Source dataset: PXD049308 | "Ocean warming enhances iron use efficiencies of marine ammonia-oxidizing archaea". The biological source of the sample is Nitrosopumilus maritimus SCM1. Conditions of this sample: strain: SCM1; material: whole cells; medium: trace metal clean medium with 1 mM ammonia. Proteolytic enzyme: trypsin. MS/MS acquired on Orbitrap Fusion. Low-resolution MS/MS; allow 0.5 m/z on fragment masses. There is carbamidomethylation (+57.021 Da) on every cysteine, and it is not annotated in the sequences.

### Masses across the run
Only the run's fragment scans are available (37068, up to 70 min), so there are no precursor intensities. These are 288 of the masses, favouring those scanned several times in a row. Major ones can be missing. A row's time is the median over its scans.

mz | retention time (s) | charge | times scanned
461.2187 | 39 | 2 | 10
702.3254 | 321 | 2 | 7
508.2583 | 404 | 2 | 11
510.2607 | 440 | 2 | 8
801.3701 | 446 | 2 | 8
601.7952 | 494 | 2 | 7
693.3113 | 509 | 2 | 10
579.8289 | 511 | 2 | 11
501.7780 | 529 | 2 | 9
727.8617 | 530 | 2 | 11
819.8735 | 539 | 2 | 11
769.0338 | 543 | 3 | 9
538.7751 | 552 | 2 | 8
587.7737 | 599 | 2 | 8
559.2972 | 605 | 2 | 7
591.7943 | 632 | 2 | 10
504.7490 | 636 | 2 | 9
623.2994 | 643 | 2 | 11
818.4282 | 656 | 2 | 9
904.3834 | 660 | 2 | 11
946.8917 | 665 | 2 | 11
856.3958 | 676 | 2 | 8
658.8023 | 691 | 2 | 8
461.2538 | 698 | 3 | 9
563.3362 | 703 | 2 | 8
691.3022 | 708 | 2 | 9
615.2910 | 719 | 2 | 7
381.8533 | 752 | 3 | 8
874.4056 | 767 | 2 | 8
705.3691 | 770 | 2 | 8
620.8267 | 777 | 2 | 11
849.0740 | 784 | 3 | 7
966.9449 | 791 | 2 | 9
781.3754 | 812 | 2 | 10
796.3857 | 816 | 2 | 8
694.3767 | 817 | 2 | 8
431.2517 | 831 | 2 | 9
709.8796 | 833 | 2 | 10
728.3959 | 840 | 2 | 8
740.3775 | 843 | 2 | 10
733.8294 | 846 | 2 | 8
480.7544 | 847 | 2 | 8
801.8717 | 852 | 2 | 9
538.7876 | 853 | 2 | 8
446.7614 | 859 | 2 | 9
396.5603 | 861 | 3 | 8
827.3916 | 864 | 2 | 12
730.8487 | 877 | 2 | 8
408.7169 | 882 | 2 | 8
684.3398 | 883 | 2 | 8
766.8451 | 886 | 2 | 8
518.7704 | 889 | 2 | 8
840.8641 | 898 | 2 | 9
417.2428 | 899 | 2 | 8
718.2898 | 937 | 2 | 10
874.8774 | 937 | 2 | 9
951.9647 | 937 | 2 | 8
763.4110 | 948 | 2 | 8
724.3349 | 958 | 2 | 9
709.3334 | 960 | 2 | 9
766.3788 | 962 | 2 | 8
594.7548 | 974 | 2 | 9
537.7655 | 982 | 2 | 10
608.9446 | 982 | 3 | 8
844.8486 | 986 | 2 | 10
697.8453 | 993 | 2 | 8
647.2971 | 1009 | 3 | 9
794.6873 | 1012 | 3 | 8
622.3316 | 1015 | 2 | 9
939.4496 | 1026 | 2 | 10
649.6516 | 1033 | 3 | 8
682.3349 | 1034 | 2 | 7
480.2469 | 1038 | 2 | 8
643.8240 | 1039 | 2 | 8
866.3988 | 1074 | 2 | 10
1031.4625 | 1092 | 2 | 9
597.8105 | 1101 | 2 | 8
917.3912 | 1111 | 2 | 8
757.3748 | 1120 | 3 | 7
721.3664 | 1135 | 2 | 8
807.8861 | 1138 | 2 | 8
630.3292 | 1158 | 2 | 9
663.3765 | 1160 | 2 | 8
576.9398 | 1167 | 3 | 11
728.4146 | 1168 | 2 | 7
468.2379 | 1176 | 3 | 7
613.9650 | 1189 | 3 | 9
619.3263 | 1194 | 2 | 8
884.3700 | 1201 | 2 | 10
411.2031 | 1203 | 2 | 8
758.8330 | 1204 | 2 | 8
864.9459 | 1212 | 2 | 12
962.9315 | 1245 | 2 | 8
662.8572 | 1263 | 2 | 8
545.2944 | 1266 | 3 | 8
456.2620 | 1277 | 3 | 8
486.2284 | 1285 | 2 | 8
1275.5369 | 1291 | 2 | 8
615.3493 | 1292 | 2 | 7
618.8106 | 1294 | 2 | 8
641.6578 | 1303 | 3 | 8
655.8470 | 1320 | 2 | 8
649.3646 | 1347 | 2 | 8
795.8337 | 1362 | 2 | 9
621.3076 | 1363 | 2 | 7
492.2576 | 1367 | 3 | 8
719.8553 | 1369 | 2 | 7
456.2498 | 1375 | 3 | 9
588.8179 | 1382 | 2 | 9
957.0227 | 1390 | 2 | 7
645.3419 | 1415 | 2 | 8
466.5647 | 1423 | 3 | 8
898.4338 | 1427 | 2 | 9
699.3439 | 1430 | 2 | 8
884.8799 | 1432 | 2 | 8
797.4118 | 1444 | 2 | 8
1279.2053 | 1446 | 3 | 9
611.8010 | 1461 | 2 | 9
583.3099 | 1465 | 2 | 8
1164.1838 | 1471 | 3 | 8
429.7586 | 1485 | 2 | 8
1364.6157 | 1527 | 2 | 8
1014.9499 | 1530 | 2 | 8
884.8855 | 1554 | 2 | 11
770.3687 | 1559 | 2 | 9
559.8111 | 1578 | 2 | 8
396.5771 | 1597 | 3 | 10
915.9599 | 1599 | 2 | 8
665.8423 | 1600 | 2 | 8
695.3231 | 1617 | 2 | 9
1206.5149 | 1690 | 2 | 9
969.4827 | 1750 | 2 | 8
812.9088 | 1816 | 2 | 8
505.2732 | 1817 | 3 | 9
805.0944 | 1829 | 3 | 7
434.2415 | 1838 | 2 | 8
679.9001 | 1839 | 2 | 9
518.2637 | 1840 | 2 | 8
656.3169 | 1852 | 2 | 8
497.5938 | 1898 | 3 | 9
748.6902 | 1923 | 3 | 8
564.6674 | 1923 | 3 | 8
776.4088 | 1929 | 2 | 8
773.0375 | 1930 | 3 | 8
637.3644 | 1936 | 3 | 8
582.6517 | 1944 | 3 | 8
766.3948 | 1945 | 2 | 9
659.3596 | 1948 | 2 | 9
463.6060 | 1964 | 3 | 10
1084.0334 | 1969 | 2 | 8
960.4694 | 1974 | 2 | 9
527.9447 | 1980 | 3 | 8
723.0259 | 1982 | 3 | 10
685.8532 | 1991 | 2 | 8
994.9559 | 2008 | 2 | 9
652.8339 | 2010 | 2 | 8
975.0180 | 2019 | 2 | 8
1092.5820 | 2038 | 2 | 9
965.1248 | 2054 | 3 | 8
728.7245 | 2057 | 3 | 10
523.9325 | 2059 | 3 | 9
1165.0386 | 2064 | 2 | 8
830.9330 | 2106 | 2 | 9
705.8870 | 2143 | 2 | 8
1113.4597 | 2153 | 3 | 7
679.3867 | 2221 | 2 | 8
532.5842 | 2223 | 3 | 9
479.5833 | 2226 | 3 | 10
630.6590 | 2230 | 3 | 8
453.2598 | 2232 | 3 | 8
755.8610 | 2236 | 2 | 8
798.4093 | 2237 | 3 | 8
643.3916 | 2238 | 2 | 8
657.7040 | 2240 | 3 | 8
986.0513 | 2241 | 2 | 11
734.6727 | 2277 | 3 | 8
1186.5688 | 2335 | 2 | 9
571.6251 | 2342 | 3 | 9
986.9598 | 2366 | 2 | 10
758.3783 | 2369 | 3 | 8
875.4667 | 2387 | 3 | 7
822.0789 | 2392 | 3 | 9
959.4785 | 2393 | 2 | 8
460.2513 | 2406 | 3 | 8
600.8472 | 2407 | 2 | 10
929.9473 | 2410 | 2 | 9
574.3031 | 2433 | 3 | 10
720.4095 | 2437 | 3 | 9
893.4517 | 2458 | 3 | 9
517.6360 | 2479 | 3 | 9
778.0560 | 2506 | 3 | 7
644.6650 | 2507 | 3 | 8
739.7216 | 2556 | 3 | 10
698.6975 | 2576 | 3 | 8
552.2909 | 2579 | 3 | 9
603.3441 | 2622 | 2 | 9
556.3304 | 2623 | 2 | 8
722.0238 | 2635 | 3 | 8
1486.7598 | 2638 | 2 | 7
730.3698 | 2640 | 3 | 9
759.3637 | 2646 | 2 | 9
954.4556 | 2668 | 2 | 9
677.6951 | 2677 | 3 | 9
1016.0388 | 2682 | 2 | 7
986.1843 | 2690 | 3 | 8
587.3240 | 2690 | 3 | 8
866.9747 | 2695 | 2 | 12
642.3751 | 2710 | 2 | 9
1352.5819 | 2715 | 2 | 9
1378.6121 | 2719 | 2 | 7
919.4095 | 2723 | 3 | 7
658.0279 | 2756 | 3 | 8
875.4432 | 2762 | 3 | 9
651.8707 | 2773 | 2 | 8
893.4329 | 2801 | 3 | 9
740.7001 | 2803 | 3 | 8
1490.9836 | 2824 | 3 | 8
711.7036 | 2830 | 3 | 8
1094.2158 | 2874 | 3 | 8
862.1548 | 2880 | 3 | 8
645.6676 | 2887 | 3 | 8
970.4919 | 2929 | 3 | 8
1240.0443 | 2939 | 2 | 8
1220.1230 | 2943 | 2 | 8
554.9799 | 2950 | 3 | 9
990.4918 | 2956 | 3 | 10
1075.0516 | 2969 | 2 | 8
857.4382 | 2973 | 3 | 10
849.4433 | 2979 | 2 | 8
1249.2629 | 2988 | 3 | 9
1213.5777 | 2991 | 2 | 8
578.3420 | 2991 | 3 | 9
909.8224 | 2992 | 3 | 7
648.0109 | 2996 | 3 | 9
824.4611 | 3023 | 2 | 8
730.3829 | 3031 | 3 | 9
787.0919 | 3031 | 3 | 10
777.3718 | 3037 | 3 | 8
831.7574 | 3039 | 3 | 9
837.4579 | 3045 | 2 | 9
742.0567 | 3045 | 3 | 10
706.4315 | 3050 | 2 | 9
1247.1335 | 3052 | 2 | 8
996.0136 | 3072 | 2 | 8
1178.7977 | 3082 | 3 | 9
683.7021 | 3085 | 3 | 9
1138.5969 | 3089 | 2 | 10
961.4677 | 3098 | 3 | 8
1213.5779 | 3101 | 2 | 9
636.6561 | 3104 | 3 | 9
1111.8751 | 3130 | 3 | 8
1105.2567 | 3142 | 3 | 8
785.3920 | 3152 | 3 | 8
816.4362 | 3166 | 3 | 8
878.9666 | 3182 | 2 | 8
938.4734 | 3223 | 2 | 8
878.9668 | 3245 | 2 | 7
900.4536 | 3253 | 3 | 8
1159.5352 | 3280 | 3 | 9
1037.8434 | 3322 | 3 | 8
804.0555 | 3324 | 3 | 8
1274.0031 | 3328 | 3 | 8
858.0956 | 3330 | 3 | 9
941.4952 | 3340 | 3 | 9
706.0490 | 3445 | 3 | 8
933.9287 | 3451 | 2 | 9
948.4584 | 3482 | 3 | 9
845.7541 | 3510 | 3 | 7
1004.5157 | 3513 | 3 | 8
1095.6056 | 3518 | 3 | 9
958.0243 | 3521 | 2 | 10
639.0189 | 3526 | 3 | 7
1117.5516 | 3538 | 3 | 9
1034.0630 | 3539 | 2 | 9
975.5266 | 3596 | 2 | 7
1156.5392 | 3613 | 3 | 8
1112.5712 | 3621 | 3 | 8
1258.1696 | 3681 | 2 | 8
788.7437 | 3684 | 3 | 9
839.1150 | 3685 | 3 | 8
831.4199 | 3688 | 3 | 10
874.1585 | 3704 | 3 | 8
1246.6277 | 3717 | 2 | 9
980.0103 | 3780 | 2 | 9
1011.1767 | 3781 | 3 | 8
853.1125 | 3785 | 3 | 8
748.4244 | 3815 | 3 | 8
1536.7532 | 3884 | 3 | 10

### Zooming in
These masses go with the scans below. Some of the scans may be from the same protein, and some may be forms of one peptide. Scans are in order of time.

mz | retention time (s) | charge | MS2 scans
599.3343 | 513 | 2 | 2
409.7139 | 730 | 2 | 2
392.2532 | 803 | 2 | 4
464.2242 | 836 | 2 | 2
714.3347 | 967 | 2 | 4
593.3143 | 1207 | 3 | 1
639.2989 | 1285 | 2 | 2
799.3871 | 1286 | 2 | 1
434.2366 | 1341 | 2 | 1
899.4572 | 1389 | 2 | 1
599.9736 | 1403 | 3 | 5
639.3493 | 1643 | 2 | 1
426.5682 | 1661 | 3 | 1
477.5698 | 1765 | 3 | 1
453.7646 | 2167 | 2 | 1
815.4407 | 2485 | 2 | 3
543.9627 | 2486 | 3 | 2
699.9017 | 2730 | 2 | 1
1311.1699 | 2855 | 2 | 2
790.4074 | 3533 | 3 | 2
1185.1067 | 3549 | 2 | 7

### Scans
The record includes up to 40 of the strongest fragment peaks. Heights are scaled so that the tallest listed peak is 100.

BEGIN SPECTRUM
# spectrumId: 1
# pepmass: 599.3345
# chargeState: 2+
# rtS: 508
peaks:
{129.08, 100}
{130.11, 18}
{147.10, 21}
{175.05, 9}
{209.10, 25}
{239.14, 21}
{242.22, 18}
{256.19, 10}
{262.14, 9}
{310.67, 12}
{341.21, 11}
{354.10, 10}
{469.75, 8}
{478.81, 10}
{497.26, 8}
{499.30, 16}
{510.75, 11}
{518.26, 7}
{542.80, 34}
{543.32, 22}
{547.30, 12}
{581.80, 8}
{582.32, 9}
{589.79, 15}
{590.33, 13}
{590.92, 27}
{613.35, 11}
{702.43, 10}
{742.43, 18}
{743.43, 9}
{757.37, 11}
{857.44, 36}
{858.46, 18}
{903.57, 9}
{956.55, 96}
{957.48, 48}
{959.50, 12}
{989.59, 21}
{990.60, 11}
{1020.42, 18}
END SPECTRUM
Annotated peaks: y1 = 175.05; b2 = 242.22; b3 = 341.21; y8-H2O++ = 469.75; y8++ = 478.81; y4 = 499.30; y9++ = 542.80; precursor-H2O++ = 590.33; y5 = 613.35; y6 = 742.43; y6 iso1 = 743.43; y7 = 857.44; y7 iso1 = 858.46; y8 = 956.55; y8 iso1 = 957.48
Interpretation: IKVDENPNIR
Chance of being right: 99%

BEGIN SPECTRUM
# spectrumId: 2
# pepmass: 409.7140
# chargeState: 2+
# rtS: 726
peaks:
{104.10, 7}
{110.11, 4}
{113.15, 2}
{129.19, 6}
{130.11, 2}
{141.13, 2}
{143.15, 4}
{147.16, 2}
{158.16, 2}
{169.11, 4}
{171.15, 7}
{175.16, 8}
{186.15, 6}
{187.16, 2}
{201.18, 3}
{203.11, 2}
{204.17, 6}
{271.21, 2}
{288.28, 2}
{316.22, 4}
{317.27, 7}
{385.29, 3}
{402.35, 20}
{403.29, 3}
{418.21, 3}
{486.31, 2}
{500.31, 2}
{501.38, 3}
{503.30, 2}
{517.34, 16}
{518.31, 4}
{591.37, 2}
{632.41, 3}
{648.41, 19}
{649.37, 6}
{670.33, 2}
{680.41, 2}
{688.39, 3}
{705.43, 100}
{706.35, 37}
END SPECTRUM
Annotated peaks: M immonium = 104.10; a2 = 143.15; y1-NH3 = 158.16; b2 = 171.15; y1 = 175.16; y2-NH3 = 271.21; y2 = 288.28; y3-NH3 = 385.29; y3 = 402.35; y3 iso1 = 403.29; y4-NH3 = 500.31; y4 = 517.34; y4 iso1 = 518.31; y5 = 648.41; y5 iso1 = 649.37; y6-NH3 = 688.39; y6 = 705.43; y6 iso1 = 706.35
Interpretation: IGMDNIR
Chance of being right: 99%

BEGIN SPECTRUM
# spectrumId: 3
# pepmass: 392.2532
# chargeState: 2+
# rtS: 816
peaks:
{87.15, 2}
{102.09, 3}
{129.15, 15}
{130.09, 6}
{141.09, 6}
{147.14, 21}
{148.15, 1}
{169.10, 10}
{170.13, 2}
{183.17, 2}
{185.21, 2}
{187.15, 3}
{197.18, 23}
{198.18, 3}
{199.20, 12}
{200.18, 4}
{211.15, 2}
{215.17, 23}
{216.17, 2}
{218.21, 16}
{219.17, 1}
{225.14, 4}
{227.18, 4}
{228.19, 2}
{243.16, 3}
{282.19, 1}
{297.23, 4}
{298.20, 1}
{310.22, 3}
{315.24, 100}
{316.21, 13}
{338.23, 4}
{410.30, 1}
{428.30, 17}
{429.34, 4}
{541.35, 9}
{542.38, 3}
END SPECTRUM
Annotated peaks: a1 = 102.09; y1-H2O = 129.15; y1 = 147.14; a2 = 215.17; y2 = 218.21; b2-H2O = 225.14; b2 = 243.16; y3-H2O = 297.23; y3 = 315.24; b3-H2O = 338.23; y4 = 428.30; y4 iso1 = 429.34; y5 = 541.35; y5 iso1 = 542.38
Interpretation: EIIIPAK
Chance of being right: 98%

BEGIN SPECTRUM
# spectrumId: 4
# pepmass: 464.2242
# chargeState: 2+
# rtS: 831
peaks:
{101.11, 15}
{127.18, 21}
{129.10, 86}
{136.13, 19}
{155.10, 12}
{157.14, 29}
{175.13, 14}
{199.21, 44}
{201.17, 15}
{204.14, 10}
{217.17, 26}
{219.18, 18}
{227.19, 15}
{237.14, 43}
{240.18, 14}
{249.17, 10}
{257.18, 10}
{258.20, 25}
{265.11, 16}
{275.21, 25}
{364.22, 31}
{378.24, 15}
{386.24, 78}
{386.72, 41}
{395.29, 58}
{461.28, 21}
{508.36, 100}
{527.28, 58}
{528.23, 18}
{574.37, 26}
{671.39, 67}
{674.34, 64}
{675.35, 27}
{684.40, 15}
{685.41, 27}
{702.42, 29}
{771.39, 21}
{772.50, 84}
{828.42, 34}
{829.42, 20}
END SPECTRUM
Annotated peaks: a2 = 129.10; Y immonium = 136.13; b2 = 157.14; y2 = 204.14; y3 = 364.22; y6++ = 386.24; y4 = 527.28; y4 iso1 = 528.23; y5 = 674.34; y5 iso1 = 675.35; y6 = 771.39; y7 = 828.42; y7 iso1 = 829.42
Interpretation: VGPFYCGK
Chance of being right: 99%

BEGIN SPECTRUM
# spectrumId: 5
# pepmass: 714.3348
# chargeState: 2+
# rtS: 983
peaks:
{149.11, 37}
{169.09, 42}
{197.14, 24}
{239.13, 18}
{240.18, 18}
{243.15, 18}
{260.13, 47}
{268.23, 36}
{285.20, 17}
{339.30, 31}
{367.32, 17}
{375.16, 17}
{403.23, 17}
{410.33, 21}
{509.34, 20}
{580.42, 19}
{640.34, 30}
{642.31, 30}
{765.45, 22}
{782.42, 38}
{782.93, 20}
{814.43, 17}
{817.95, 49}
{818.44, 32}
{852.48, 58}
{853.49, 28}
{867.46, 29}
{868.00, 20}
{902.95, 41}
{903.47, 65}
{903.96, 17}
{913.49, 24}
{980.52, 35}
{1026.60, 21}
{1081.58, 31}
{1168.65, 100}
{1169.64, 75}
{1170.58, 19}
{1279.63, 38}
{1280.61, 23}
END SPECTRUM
Annotated peaks: b2-NH3 = 243.15; b2 = 260.13; y6 = 765.45; y7 = 852.48; y7 iso1 = 853.49; y8 = 980.52; b9 = 1026.60; y9 = 1081.58; y10 = 1168.65; y10 iso1 = 1169.64; y11-NH3 = 1279.63; y11-NH3 iso1 = 1280.61
Interpretation: MQSTQSSFENLR
Chance of being right: 99%

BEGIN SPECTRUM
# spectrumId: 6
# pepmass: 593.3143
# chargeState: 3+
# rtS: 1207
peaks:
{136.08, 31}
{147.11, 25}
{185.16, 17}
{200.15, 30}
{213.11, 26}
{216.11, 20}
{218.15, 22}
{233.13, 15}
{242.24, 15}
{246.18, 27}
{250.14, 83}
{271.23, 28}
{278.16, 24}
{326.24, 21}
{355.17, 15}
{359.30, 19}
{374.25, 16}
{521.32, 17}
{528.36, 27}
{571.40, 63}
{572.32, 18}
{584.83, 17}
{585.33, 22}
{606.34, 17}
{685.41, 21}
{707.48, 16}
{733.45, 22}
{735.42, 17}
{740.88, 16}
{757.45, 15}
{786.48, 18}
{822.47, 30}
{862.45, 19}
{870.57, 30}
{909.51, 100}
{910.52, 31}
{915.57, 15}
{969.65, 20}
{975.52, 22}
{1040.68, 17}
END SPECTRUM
Annotated peaks: y1 = 147.11; b3 = 200.15; y3++ = 216.11; a4 = 271.23; y4 = 528.36; y11++ = 584.83; y14++ = 740.88
Interpretation: AAGVPTLVDGAQAVPHM(ox)K
Chance of being right: 85%

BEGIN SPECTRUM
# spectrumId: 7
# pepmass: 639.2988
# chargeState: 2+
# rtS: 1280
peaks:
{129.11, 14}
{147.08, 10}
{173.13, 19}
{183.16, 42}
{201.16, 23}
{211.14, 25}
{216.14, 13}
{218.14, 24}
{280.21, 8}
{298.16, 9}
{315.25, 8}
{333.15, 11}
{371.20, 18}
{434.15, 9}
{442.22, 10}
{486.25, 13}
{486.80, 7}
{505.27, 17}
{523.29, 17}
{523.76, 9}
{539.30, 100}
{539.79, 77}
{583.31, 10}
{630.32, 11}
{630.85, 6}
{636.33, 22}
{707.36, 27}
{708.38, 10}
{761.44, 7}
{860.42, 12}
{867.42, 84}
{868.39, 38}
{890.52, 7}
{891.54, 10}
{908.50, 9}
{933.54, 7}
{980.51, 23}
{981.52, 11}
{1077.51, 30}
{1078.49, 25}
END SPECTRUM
Annotated peaks: y1-H2O = 129.11; y1 = 147.08; a2 = 173.13; b2-H2O = 183.16; b2 = 201.16; y2 = 218.14; b3-H2O = 280.21; b3 = 298.16; y3-H2O = 315.25; y3 = 333.15; y8++ = 434.15; y5 = 505.27; y10++ = 539.30; precursor-H2O++ = 630.32; y6 = 636.33; y7 = 707.36; y7 iso1 = 708.38; y8 = 867.42; y8 iso1 = 868.39; y9 = 980.51; y9 iso1 = 981.52; y10 = 1077.51; y10 iso1 = 1078.49
Interpretation: LSPLCAMGDDAK
Chance of being right: 99%

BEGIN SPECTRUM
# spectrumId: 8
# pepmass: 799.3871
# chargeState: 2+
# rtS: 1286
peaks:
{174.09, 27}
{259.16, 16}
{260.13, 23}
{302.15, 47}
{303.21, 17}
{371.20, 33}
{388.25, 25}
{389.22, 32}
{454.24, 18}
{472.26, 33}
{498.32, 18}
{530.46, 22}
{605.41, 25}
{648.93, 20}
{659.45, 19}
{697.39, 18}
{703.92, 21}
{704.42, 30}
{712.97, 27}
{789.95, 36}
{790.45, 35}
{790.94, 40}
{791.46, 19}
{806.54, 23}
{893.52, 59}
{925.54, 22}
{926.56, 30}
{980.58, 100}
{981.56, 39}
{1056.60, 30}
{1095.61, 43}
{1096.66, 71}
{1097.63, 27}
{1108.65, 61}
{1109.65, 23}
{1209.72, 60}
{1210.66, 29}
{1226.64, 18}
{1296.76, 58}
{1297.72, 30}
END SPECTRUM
Annotated peaks: b1 = 174.09; b2 = 302.15; b3-H2O = 371.20; b3 = 389.22; b4-H2O = 472.26; y4 = 530.46; y10++ = 605.41; y11++ = 648.93; y5 = 659.45; y12-H2O++ = 703.92; y12++ = 712.97; precursor-H2O++ = 789.95; y6 = 806.54; y7 = 893.52; y8 = 980.58; y8 iso1 = 981.56; y9 = 1108.65; y9 iso1 = 1109.65; y10 = 1209.72; y10 iso1 = 1210.66; y11 = 1296.76; y11 iso1 = 1297.72
Interpretation: (ac)-MQSTQSSFENLRK
Chance of being right: 99%

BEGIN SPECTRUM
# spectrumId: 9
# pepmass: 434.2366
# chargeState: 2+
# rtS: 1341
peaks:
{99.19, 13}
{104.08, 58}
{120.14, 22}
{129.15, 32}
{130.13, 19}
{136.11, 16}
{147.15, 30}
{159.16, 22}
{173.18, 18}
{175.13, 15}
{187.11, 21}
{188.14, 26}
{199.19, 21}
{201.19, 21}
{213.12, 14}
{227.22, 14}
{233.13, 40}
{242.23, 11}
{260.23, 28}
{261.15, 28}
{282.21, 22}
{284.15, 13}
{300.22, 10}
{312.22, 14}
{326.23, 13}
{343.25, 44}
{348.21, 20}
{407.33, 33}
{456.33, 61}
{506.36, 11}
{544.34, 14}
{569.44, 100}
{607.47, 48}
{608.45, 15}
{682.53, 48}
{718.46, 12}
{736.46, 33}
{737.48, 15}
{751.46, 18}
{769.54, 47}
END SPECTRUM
Annotated peaks: F immonium = 120.14; y1-H2O = 129.15; y1 = 147.15; a2 = 233.13; y2-H2O = 242.23; y2 = 260.23; b2 = 261.15; y3 = 407.33; y4 = 506.36; y5 = 607.47; y5 iso1 = 608.45; y6-H2O = 718.46; y6 = 736.46; y6 iso1 = 737.48
Interpretation: METVFLK
Chance of being right: 99%

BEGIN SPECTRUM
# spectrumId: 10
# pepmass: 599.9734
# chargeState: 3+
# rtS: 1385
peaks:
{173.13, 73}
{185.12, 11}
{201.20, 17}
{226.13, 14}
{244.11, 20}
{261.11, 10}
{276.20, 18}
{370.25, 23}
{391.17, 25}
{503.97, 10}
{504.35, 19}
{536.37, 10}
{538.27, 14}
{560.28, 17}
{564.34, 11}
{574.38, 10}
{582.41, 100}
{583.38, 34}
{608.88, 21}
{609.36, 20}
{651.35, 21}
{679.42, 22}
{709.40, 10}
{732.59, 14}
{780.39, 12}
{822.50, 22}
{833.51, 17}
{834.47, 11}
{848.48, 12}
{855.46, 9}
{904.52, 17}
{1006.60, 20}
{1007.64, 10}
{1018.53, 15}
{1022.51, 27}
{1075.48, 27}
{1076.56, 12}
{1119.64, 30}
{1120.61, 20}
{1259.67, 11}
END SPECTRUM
Annotated peaks: y2 = 276.20; b4 = 370.25; y3 = 391.17; y4 = 504.35; y10++ = 560.28; b6-H2O = 564.34; b12++ = 574.38; b6 = 582.41; b6 iso1 = 583.38; y11++ = 608.88; y5 = 651.35; b7 = 679.42; y6 = 780.39; b9 = 833.51; b9 iso1 = 834.47; b10 = 904.52; b11 = 1018.53; y9 = 1022.51; y10 = 1119.64; y10 iso1 = 1120.61
Interpretation: KGLAPDPPGANEFIDKE
Chance of being right: 99%

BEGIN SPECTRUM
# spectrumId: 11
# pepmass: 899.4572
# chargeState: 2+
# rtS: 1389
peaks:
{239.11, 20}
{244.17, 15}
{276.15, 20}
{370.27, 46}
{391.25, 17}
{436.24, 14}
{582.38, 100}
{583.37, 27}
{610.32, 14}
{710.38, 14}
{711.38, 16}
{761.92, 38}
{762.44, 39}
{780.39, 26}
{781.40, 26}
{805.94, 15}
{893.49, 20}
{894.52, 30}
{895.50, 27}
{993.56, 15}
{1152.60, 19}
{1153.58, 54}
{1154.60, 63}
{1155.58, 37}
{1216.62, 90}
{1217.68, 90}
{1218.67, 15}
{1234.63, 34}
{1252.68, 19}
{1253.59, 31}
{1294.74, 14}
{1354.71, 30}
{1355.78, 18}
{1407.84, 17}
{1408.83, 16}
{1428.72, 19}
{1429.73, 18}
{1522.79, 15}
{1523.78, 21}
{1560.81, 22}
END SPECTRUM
The same neutral mass as scan 10, at another charge and at about the same time. Recurring here: that scan's b4, b6, y2, y3 and y6.
Annotated peaks: y2 = 276.15; b4 = 370.27; y3 = 391.25; b6 = 582.38; b6 iso1 = 583.37; b15++ = 761.92; y6 = 780.39; y7 = 894.52; y11 = 1216.62; b13 = 1294.74; b14 = 1407.84; b14 iso1 = 1408.83; y13 = 1428.72; y13 iso1 = 1429.73; b15 = 1522.79
Interpretation: KGLAPDPPGANEFIDKE
Chance of being right: 90%

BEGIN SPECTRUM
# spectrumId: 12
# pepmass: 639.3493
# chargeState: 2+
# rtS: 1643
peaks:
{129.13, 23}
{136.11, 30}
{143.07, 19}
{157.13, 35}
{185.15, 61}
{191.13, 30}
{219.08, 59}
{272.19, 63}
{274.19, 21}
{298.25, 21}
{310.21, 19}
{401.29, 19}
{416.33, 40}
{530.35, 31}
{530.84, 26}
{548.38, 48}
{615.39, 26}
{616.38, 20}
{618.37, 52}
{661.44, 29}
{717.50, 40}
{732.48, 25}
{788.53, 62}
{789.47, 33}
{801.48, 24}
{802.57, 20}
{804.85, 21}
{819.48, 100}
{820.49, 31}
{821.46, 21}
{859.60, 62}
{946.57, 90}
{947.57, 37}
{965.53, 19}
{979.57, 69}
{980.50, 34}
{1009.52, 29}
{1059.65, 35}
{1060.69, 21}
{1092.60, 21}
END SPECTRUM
Annotated peaks: y1-H2O = 129.13; a2 = 191.13; b2 = 219.08; b4-H2O = 401.29; y3 = 416.33; y10++ = 530.35; y5 = 618.37; y6 = 717.50; y7 = 788.53; y7 iso1 = 789.47; y8 = 859.60; y9 = 946.57; y9 iso1 = 947.57; y10 = 1059.65; y10 iso1 = 1060.69
Interpretation: SMLSAAVSDIRK
Chance of being right: 99%

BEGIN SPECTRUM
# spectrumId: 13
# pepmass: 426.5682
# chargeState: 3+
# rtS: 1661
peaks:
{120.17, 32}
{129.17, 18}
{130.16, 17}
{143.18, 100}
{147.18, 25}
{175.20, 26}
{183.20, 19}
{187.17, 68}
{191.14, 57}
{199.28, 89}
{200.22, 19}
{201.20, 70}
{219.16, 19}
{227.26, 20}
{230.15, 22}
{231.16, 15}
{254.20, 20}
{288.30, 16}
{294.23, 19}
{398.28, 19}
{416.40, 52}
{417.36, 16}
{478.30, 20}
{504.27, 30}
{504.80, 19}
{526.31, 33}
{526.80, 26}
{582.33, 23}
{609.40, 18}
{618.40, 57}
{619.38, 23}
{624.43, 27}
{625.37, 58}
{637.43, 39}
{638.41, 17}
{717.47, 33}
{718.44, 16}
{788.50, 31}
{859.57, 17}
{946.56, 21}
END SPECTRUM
The same neutral mass as scan 12, at another charge and at about the same time. The peaks in common include scan 12's b2, y3, y5, y6, y7, y8 and y9.
Annotated peaks: y1-H2O = 129.17; y1 = 147.18; a2 = 191.14; b2 = 219.16; y3-H2O = 398.28; y3 = 416.40; y3 iso1 = 417.36; y5 = 618.40; y5 iso1 = 619.38; y6 = 717.47; y6 iso1 = 718.44; y7 = 788.50; y8 = 859.57; y9 = 946.56
Interpretation: SMLSAAVSDIRK
Chance of being right: 99%

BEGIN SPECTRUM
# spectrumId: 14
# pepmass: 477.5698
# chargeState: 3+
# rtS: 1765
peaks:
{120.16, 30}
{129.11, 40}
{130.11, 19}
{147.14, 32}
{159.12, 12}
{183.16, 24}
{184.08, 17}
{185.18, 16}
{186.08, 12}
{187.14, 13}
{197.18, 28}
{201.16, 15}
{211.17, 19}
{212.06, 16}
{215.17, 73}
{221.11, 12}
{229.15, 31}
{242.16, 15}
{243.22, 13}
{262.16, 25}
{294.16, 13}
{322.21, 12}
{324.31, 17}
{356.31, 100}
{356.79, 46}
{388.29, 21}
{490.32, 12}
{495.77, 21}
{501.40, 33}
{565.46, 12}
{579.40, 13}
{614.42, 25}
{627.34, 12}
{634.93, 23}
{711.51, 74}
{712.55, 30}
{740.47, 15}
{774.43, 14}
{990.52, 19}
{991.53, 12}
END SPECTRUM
Annotated peaks: F immonium = 120.16; y1-H2O = 129.11; y1 = 147.14; a2 = 201.16; b2-H2O = 211.17; b2 = 229.15; y2 = 262.16; y4 = 490.32; y8++ = 495.77; y5 = 627.34; y6 = 774.43; y8 = 990.52; y8 iso1 = 991.53
Interpretation: NNVLTDFHLDDK
Chance of being right: 99%

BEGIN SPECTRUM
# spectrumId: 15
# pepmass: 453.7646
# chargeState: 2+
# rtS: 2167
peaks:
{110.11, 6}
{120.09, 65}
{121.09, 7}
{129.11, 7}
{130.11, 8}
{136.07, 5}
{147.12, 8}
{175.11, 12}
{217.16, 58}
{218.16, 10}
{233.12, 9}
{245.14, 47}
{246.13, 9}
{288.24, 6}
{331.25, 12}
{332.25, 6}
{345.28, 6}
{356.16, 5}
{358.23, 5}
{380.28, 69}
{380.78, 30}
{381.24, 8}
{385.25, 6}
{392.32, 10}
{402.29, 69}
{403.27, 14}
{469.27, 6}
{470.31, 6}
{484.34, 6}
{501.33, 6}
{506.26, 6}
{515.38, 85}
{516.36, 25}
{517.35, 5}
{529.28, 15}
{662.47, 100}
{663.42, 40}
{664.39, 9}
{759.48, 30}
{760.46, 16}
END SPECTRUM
Annotated peaks: y1 = 175.11; a2 = 217.16; b2 = 245.14; y2 = 288.24; y3 = 345.28; y7++ = 380.28; y4-NH3 = 385.25; b3 = 392.32; y4 = 402.29; y4 iso1 = 403.27; y5 = 515.38; y5 iso1 = 516.36; y6 = 662.47; y6 iso1 = 663.42; y7 = 759.48; y7 iso1 = 760.46
Interpretation: FPFIGGIR
Chance of being right: 99%

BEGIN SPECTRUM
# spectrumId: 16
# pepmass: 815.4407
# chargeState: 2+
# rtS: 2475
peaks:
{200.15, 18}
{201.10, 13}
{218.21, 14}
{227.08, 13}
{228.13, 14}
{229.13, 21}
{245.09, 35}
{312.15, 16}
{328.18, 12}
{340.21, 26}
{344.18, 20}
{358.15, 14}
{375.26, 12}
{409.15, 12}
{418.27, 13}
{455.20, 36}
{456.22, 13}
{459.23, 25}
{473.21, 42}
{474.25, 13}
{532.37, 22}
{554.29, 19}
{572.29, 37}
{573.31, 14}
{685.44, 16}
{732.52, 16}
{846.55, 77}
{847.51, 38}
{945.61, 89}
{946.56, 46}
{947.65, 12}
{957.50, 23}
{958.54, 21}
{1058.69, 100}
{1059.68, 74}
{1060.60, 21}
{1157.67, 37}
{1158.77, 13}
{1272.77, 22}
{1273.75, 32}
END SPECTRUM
Annotated peaks: y2-H2O = 200.15; y2 = 218.21; b2-H2O = 227.08; b2-NH3 = 228.13; b2 = 245.09; b3-H2O = 340.21; b3 = 358.15; y4 = 418.27; b4-H2O = 455.20; b4-H2O iso1 = 456.22; b4 = 473.21; b4 iso1 = 474.25; y5 = 532.37; b5-H2O = 554.29; b5 = 572.29; b5 iso1 = 573.31; b6 = 685.44; y7 = 732.52; y8 = 846.55; y8 iso1 = 847.51; y9 = 945.61; y9 iso1 = 946.56; a9 = 957.50; y10 = 1058.69; y10 iso1 = 1059.68; y11 = 1157.67; y11 iso1 = 1158.77; y12 = 1272.77
Interpretation: EDIDVLVNSLNTVAK
Chance of being right: 99%

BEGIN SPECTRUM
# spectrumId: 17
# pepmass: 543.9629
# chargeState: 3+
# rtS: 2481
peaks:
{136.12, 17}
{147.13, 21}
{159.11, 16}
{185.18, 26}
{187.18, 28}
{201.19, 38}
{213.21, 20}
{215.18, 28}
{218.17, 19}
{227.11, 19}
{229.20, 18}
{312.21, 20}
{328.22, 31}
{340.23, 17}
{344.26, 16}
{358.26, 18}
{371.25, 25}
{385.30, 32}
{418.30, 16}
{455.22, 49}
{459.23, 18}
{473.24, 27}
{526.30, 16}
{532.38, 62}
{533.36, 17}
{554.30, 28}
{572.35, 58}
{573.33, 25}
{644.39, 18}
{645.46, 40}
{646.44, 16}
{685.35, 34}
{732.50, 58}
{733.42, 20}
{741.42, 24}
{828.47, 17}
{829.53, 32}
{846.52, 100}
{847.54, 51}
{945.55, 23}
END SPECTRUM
Same neutral mass as scan 16, at another charge and at about the same time. The peaks in common include scan 16's b5, b6, y2, y4, y5, y7, y8 and y9.
Annotated peaks: y1 = 147.13; y3++ = 159.11; y2-NH3 = 201.19; y2 = 218.17; b2-H2O = 227.11; b3-H2O = 340.23; b3 = 358.26; y4 = 418.30; b4-H2O = 455.22; b4 = 473.24; y5 = 532.38; y5 iso1 = 533.36; b5-H2O = 554.30; b5 = 572.35; b5 iso1 = 573.33; y6 = 645.46; y6 iso1 = 646.44; b6 = 685.35; y7 = 732.50; y7 iso1 = 733.42; y8-H2O = 828.47; y8 = 846.52; y8 iso1 = 847.54; y9 = 945.55
Interpretation: EDIDVLVNSLNTVAK
Chance of being right: 99%

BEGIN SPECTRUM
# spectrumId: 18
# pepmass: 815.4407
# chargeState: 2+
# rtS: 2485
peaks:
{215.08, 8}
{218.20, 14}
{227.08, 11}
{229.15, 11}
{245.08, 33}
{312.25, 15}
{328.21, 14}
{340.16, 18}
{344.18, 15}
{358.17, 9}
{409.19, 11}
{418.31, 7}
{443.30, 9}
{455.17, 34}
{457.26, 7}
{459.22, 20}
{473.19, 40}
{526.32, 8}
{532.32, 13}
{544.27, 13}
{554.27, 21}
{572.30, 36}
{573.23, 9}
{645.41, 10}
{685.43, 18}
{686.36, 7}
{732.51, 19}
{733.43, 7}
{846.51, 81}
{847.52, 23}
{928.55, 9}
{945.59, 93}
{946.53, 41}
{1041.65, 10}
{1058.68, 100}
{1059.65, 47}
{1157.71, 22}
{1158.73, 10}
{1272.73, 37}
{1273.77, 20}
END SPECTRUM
Same precursor as scan 16 and at about the same time. Recurring here: that scan's y4, y5, y7, y8, y9, y10, y11 and y12.
Annotated peaks: y2 = 218.20; b2-H2O = 227.08; b2 = 245.08; b3-H2O = 340.16; b3 = 358.17; y4 = 418.31; b4-H2O = 455.17; b4 = 473.19; y5 = 532.32; a5 = 544.27; b5-H2O = 554.27; b5 = 572.30; b5 iso1 = 573.23; y6 = 645.41; b6 = 685.43; b6 iso1 = 686.36; y7 = 732.51; y7 iso1 = 733.43; y8 = 846.51; y8 iso1 = 847.52; y9-NH3 = 928.55; y9 = 945.59; y9 iso1 = 946.53; y10-NH3 = 1041.65; y10 = 1058.68; y10 iso1 = 1059.65; y11 = 1157.71; y11 iso1 = 1158.73; y12 = 1272.73; y12 iso1 = 1273.77
Interpretation: EDIDVLVNSLNTVAK
Chance of being right: 99%

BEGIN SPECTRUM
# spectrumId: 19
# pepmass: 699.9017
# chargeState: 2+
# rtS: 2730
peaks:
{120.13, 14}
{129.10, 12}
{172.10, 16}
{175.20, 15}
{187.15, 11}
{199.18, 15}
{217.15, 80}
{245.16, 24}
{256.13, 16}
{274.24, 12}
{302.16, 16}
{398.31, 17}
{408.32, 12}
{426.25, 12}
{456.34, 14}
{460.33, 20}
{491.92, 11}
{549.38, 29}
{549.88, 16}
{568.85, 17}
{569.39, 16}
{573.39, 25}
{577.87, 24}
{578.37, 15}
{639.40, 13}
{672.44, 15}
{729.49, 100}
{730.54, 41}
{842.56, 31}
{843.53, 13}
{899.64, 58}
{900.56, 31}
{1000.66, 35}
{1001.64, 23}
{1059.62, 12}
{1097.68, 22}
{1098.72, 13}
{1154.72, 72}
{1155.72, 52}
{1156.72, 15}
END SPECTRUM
Annotated peaks: y1 = 175.20; a2 = 217.15; b2 = 245.16; y2-H2O = 256.13; y2 or a3 = 274.24; b3 = 302.16; y3 = 460.33; y9-H2O++ = 491.92; y10++ = 549.38; y11-H2O++ = 568.85; y4 = 573.39; y11++ = 577.87; y5 = 672.44; y6 = 729.49; y6 iso1 = 730.54; y7 = 842.56; y7 iso1 = 843.53; y8 = 899.64; y8 iso1 = 900.56; y9 = 1000.66; y9 iso1 = 1001.64; y10 = 1097.68; y10 iso1 = 1098.72; y11 = 1154.72; y11 iso1 = 1155.72
Interpretation: MLGPTGIGVLWVR
Chance of being right: 99%

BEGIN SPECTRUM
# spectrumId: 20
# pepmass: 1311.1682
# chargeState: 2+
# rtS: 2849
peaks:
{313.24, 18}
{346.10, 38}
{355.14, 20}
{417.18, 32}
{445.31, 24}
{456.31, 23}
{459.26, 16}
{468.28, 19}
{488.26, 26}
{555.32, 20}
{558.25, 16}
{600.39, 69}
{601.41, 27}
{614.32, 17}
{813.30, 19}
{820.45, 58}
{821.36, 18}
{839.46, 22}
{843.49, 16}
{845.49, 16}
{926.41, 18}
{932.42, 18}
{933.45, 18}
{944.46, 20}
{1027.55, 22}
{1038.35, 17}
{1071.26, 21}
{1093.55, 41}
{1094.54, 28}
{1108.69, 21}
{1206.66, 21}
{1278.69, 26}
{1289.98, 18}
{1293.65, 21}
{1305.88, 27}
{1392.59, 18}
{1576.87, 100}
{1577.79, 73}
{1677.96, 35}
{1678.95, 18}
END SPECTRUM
Annotated peaks: b3 = 346.10; a4 = 417.18; b4 = 445.31; b5 = 558.25; y5 = 600.39; y5 iso1 = 601.41; b8-H2O = 813.30; y7 = 820.45; y7 iso1 = 821.36; y15++ = 839.46; b9-H2O = 926.41; b9 = 944.46; b10-H2O = 1027.55; y9 = 1093.55; y9 iso1 = 1094.54; y10 = 1206.66; y11 = 1305.88; y14 = 1576.87; y14 iso1 = 1577.79; y15 = 1677.96; y15 iso1 = 1678.95
Interpretation: VMDVIGTDLTPSSVLCIGYPEQVK
Chance of being right: 99%

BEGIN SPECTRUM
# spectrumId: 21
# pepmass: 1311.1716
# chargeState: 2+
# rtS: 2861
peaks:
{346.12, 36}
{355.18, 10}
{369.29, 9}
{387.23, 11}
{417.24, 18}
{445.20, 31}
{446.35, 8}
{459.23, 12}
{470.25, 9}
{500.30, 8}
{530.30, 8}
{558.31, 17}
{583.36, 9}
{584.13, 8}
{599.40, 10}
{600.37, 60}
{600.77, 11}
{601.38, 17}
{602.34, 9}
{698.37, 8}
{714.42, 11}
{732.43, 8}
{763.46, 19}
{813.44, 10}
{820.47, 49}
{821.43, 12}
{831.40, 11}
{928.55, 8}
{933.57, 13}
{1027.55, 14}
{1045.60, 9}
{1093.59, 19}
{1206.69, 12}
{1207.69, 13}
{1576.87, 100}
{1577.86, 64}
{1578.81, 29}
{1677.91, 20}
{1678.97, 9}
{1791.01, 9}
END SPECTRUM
The same precursor as scan 20 and at about the same time. The peaks in common include scan 20's b4, b5, y5, y7, y9, y10, y14 and y15.
Annotated peaks: b3 = 346.12; a4 = 417.24; b4 = 445.20; b4 iso1 = 446.35; a5 = 530.30; b5 = 558.31; y5-NH3 = 583.36; y5 = 600.37; b7-H2O = 698.37; y6 = 763.46; b8-H2O = 813.44; y7 = 820.47; y7 iso1 = 821.43; b8 = 831.40; y8 = 933.57; b10-H2O = 1027.55; b10 = 1045.60; y9 = 1093.59; y10 = 1206.69; y14 = 1576.87; y14 iso1 = 1577.86; y15 = 1677.91; y15 iso1 = 1678.97; y16 = 1791.01
Interpretation: VMDVIGTDLTPSSVLCIGYPEQVK
Chance of being right: 99%

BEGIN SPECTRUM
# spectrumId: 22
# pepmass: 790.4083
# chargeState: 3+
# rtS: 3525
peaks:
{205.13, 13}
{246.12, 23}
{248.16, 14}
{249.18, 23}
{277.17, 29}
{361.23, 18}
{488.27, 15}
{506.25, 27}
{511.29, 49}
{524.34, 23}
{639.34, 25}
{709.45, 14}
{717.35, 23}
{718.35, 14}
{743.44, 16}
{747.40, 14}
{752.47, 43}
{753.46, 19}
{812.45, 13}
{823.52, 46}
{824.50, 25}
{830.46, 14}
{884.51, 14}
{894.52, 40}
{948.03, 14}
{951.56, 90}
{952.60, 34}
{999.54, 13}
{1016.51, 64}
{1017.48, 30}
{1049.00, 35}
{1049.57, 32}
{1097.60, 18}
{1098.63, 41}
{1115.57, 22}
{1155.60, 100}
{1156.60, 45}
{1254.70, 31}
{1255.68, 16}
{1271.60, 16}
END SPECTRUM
Annotated peaks: y2 = 248.16; a2 = 249.18; b2 = 277.17; y3 = 361.23; b5-H2O = 488.27; b5 = 506.25; y4 = 524.34; y5 = 639.34; b7 = 717.35; b7 iso1 = 718.35; y6 = 752.47; y6 iso1 = 753.46; b8-H2O = 812.45; y7 = 823.52; y7 iso1 = 824.50; b8 = 830.46; y8 = 894.52; y9 = 951.56; y9 iso1 = 952.60; b10-NH3 = 999.54; b10 = 1016.51; b10 iso1 = 1017.48; b11-H2O = 1097.60; y10 = 1098.63; b11 = 1115.57; y11 = 1155.60; y11 iso1 = 1156.60; y12 = 1254.70; y12 iso1 = 1255.68; b13 = 1271.60
Interpretation: FEAGTPNIADVVGFGAAIDYLTK
Chance of being right: 99%

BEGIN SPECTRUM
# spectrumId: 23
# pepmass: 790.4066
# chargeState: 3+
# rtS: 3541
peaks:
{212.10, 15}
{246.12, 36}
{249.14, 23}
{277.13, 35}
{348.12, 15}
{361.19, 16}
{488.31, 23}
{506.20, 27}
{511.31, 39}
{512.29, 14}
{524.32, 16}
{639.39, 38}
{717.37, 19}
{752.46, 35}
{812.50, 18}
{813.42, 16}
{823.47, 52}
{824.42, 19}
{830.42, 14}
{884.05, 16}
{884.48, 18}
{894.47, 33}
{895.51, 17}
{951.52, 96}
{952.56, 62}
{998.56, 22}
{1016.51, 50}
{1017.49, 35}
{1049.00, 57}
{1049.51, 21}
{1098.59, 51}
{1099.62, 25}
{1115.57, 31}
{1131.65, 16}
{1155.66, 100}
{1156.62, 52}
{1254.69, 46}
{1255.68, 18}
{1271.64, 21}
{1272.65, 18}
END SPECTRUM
Same precursor as scan 22 and at about the same time. The peaks in common include scan 22's y5, y6, y7, y8, y9, y10, y11 and y12.
Annotated peaks: a2 = 249.14; b2 = 277.13; b3 = 348.12; y3 = 361.19; b5-H2O = 488.31; b5 = 506.20; y4 = 524.32; y5 = 639.39; b7 = 717.37; y6 = 752.46; b8-H2O = 812.50; y7 = 823.47; y7 iso1 = 824.42; b8 = 830.42; y17++ = 884.05; y8 = 894.47; y8 iso1 = 895.51; y9 = 951.52; y9 iso1 = 952.56; b10-H2O = 998.56; b10 = 1016.51; b10 iso1 = 1017.49; y10 = 1098.59; y10 iso1 = 1099.62; b11 = 1115.57; y11 = 1155.66; y11 iso1 = 1156.62; y12 = 1254.69; y12 iso1 = 1255.68; b13 = 1271.64; b13 iso1 = 1272.65
Interpretation: FEAGTPNIADVVGFGAAIDYLTK
Chance of being right: 99%

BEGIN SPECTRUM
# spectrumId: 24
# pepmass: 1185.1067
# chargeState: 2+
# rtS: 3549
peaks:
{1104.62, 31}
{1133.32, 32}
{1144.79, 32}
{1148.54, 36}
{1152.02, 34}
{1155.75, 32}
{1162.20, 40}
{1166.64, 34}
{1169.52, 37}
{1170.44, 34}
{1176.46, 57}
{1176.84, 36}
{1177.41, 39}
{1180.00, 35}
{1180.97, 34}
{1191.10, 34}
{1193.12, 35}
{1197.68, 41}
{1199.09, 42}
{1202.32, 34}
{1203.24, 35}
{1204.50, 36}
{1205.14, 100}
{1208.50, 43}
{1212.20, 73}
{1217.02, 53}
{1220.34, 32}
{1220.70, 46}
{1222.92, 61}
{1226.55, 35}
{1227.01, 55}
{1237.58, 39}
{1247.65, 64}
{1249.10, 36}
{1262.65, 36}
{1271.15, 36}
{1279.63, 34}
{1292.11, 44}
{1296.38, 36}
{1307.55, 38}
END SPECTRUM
Annotated peaks: y11 = 1155.75
Interpretation: FEAGTPNIADVVGFGAAIDYLTK
Chance of being right: 60%

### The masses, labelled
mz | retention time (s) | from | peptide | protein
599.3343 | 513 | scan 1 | IKVDENPNIR | Nitroreductase (A9A2L4)
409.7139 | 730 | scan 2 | IGMDNIR | Cysteine desulfurase (A9A1A7)
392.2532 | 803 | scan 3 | EIIIPAK | NADH dehydrogenase (Quinone) (A9A348)
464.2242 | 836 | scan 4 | VGPFYCGK | NADH dehydrogenase (Quinone) (A9A348)
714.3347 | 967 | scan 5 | MQSTQSSFENLR | Cysteine desulfurase (A9A1A7)
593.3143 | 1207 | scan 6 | AAGVPTLVDGAQAVPHM(ox)K | Cysteine desulfurase (A9A1A7)
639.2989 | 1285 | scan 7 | LSPLCAMGDDAK | Uncharacterized protein (A9A2M0)
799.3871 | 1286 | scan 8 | (ac)-MQSTQSSFENLRK | Cysteine desulfurase (A9A1A7)
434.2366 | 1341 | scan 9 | METVFLK | Uncharacterized protein (A9A2M0)
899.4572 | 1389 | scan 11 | KGLAPDPPGANEFIDKE | fusA
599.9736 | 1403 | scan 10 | KGLAPDPPGANEFIDKE | fusA
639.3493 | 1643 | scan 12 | SMLSAAVSDIRK | fusA
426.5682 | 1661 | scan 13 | SMLSAAVSDIRK | fusA
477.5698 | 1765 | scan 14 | NNVLTDFHLDDK | Uncharacterized protein (A9A2M0)
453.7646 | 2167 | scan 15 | FPFIGGIR | NADH dehydrogenase (Quinone) (A9A348)
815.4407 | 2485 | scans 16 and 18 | EDIDVLVNSLNTVAK | Cysteine desulfurase (A9A1A7)
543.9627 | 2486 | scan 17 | EDIDVLVNSLNTVAK | Cysteine desulfurase (A9A1A7)
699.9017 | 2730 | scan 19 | MLGPTGIGVLWVR | Cysteine desulfurase (A9A1A7)
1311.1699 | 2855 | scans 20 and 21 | VMDVIGTDLTPSSVLCIGYPEQVK | Nitroreductase (A9A2L4)
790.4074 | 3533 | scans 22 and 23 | FEAGTPNIADVVGFGAAIDYLTK | Cysteine desulfurase (A9A1A7)
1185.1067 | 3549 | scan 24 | FEAGTPNIADVVGFGAAIDYLTK (uncertain) | Cysteine desulfurase (A9A1A7), if the peptide is right

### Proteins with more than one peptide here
- Scans 1, 20 and 21: 2 peptides of Nitroreductase (Nmar_1357, A9A2L4). These scans cover residues 18-27 and 174-197 of its 214 residues.
- Scans 2, 5, 6, 8, 16, 17, 18, 19, 22 and 23: 7 peptides of Cysteine desulfurase (Nmar_0497, A9A1A7). These scans cover residues 1-13, 197-214, 232-244, 278-307 and 396-410 of its 414 residues. Scan 24 may belong here too.
- Scans 3, 4 and 15: 3 peptides of NADH dehydrogenase (Quinone) (Nmar_0280, A9A348). These scans cover residues 114-121, 139-145 and 209-216 of its 432 residues.
- Scans 7, 9 and 14: 3 peptides of Uncharacterized protein (Nmar_1363, A9A2M0). These scans cover residues 281-304 and 328-334 of its 486 residues.
- Scans 10, 11, 12 and 13: 2 peptides of Elongation factor 2 (fusA, A9A4F5). These scans cover residues 701-712 and 714-730 of its 730 residues.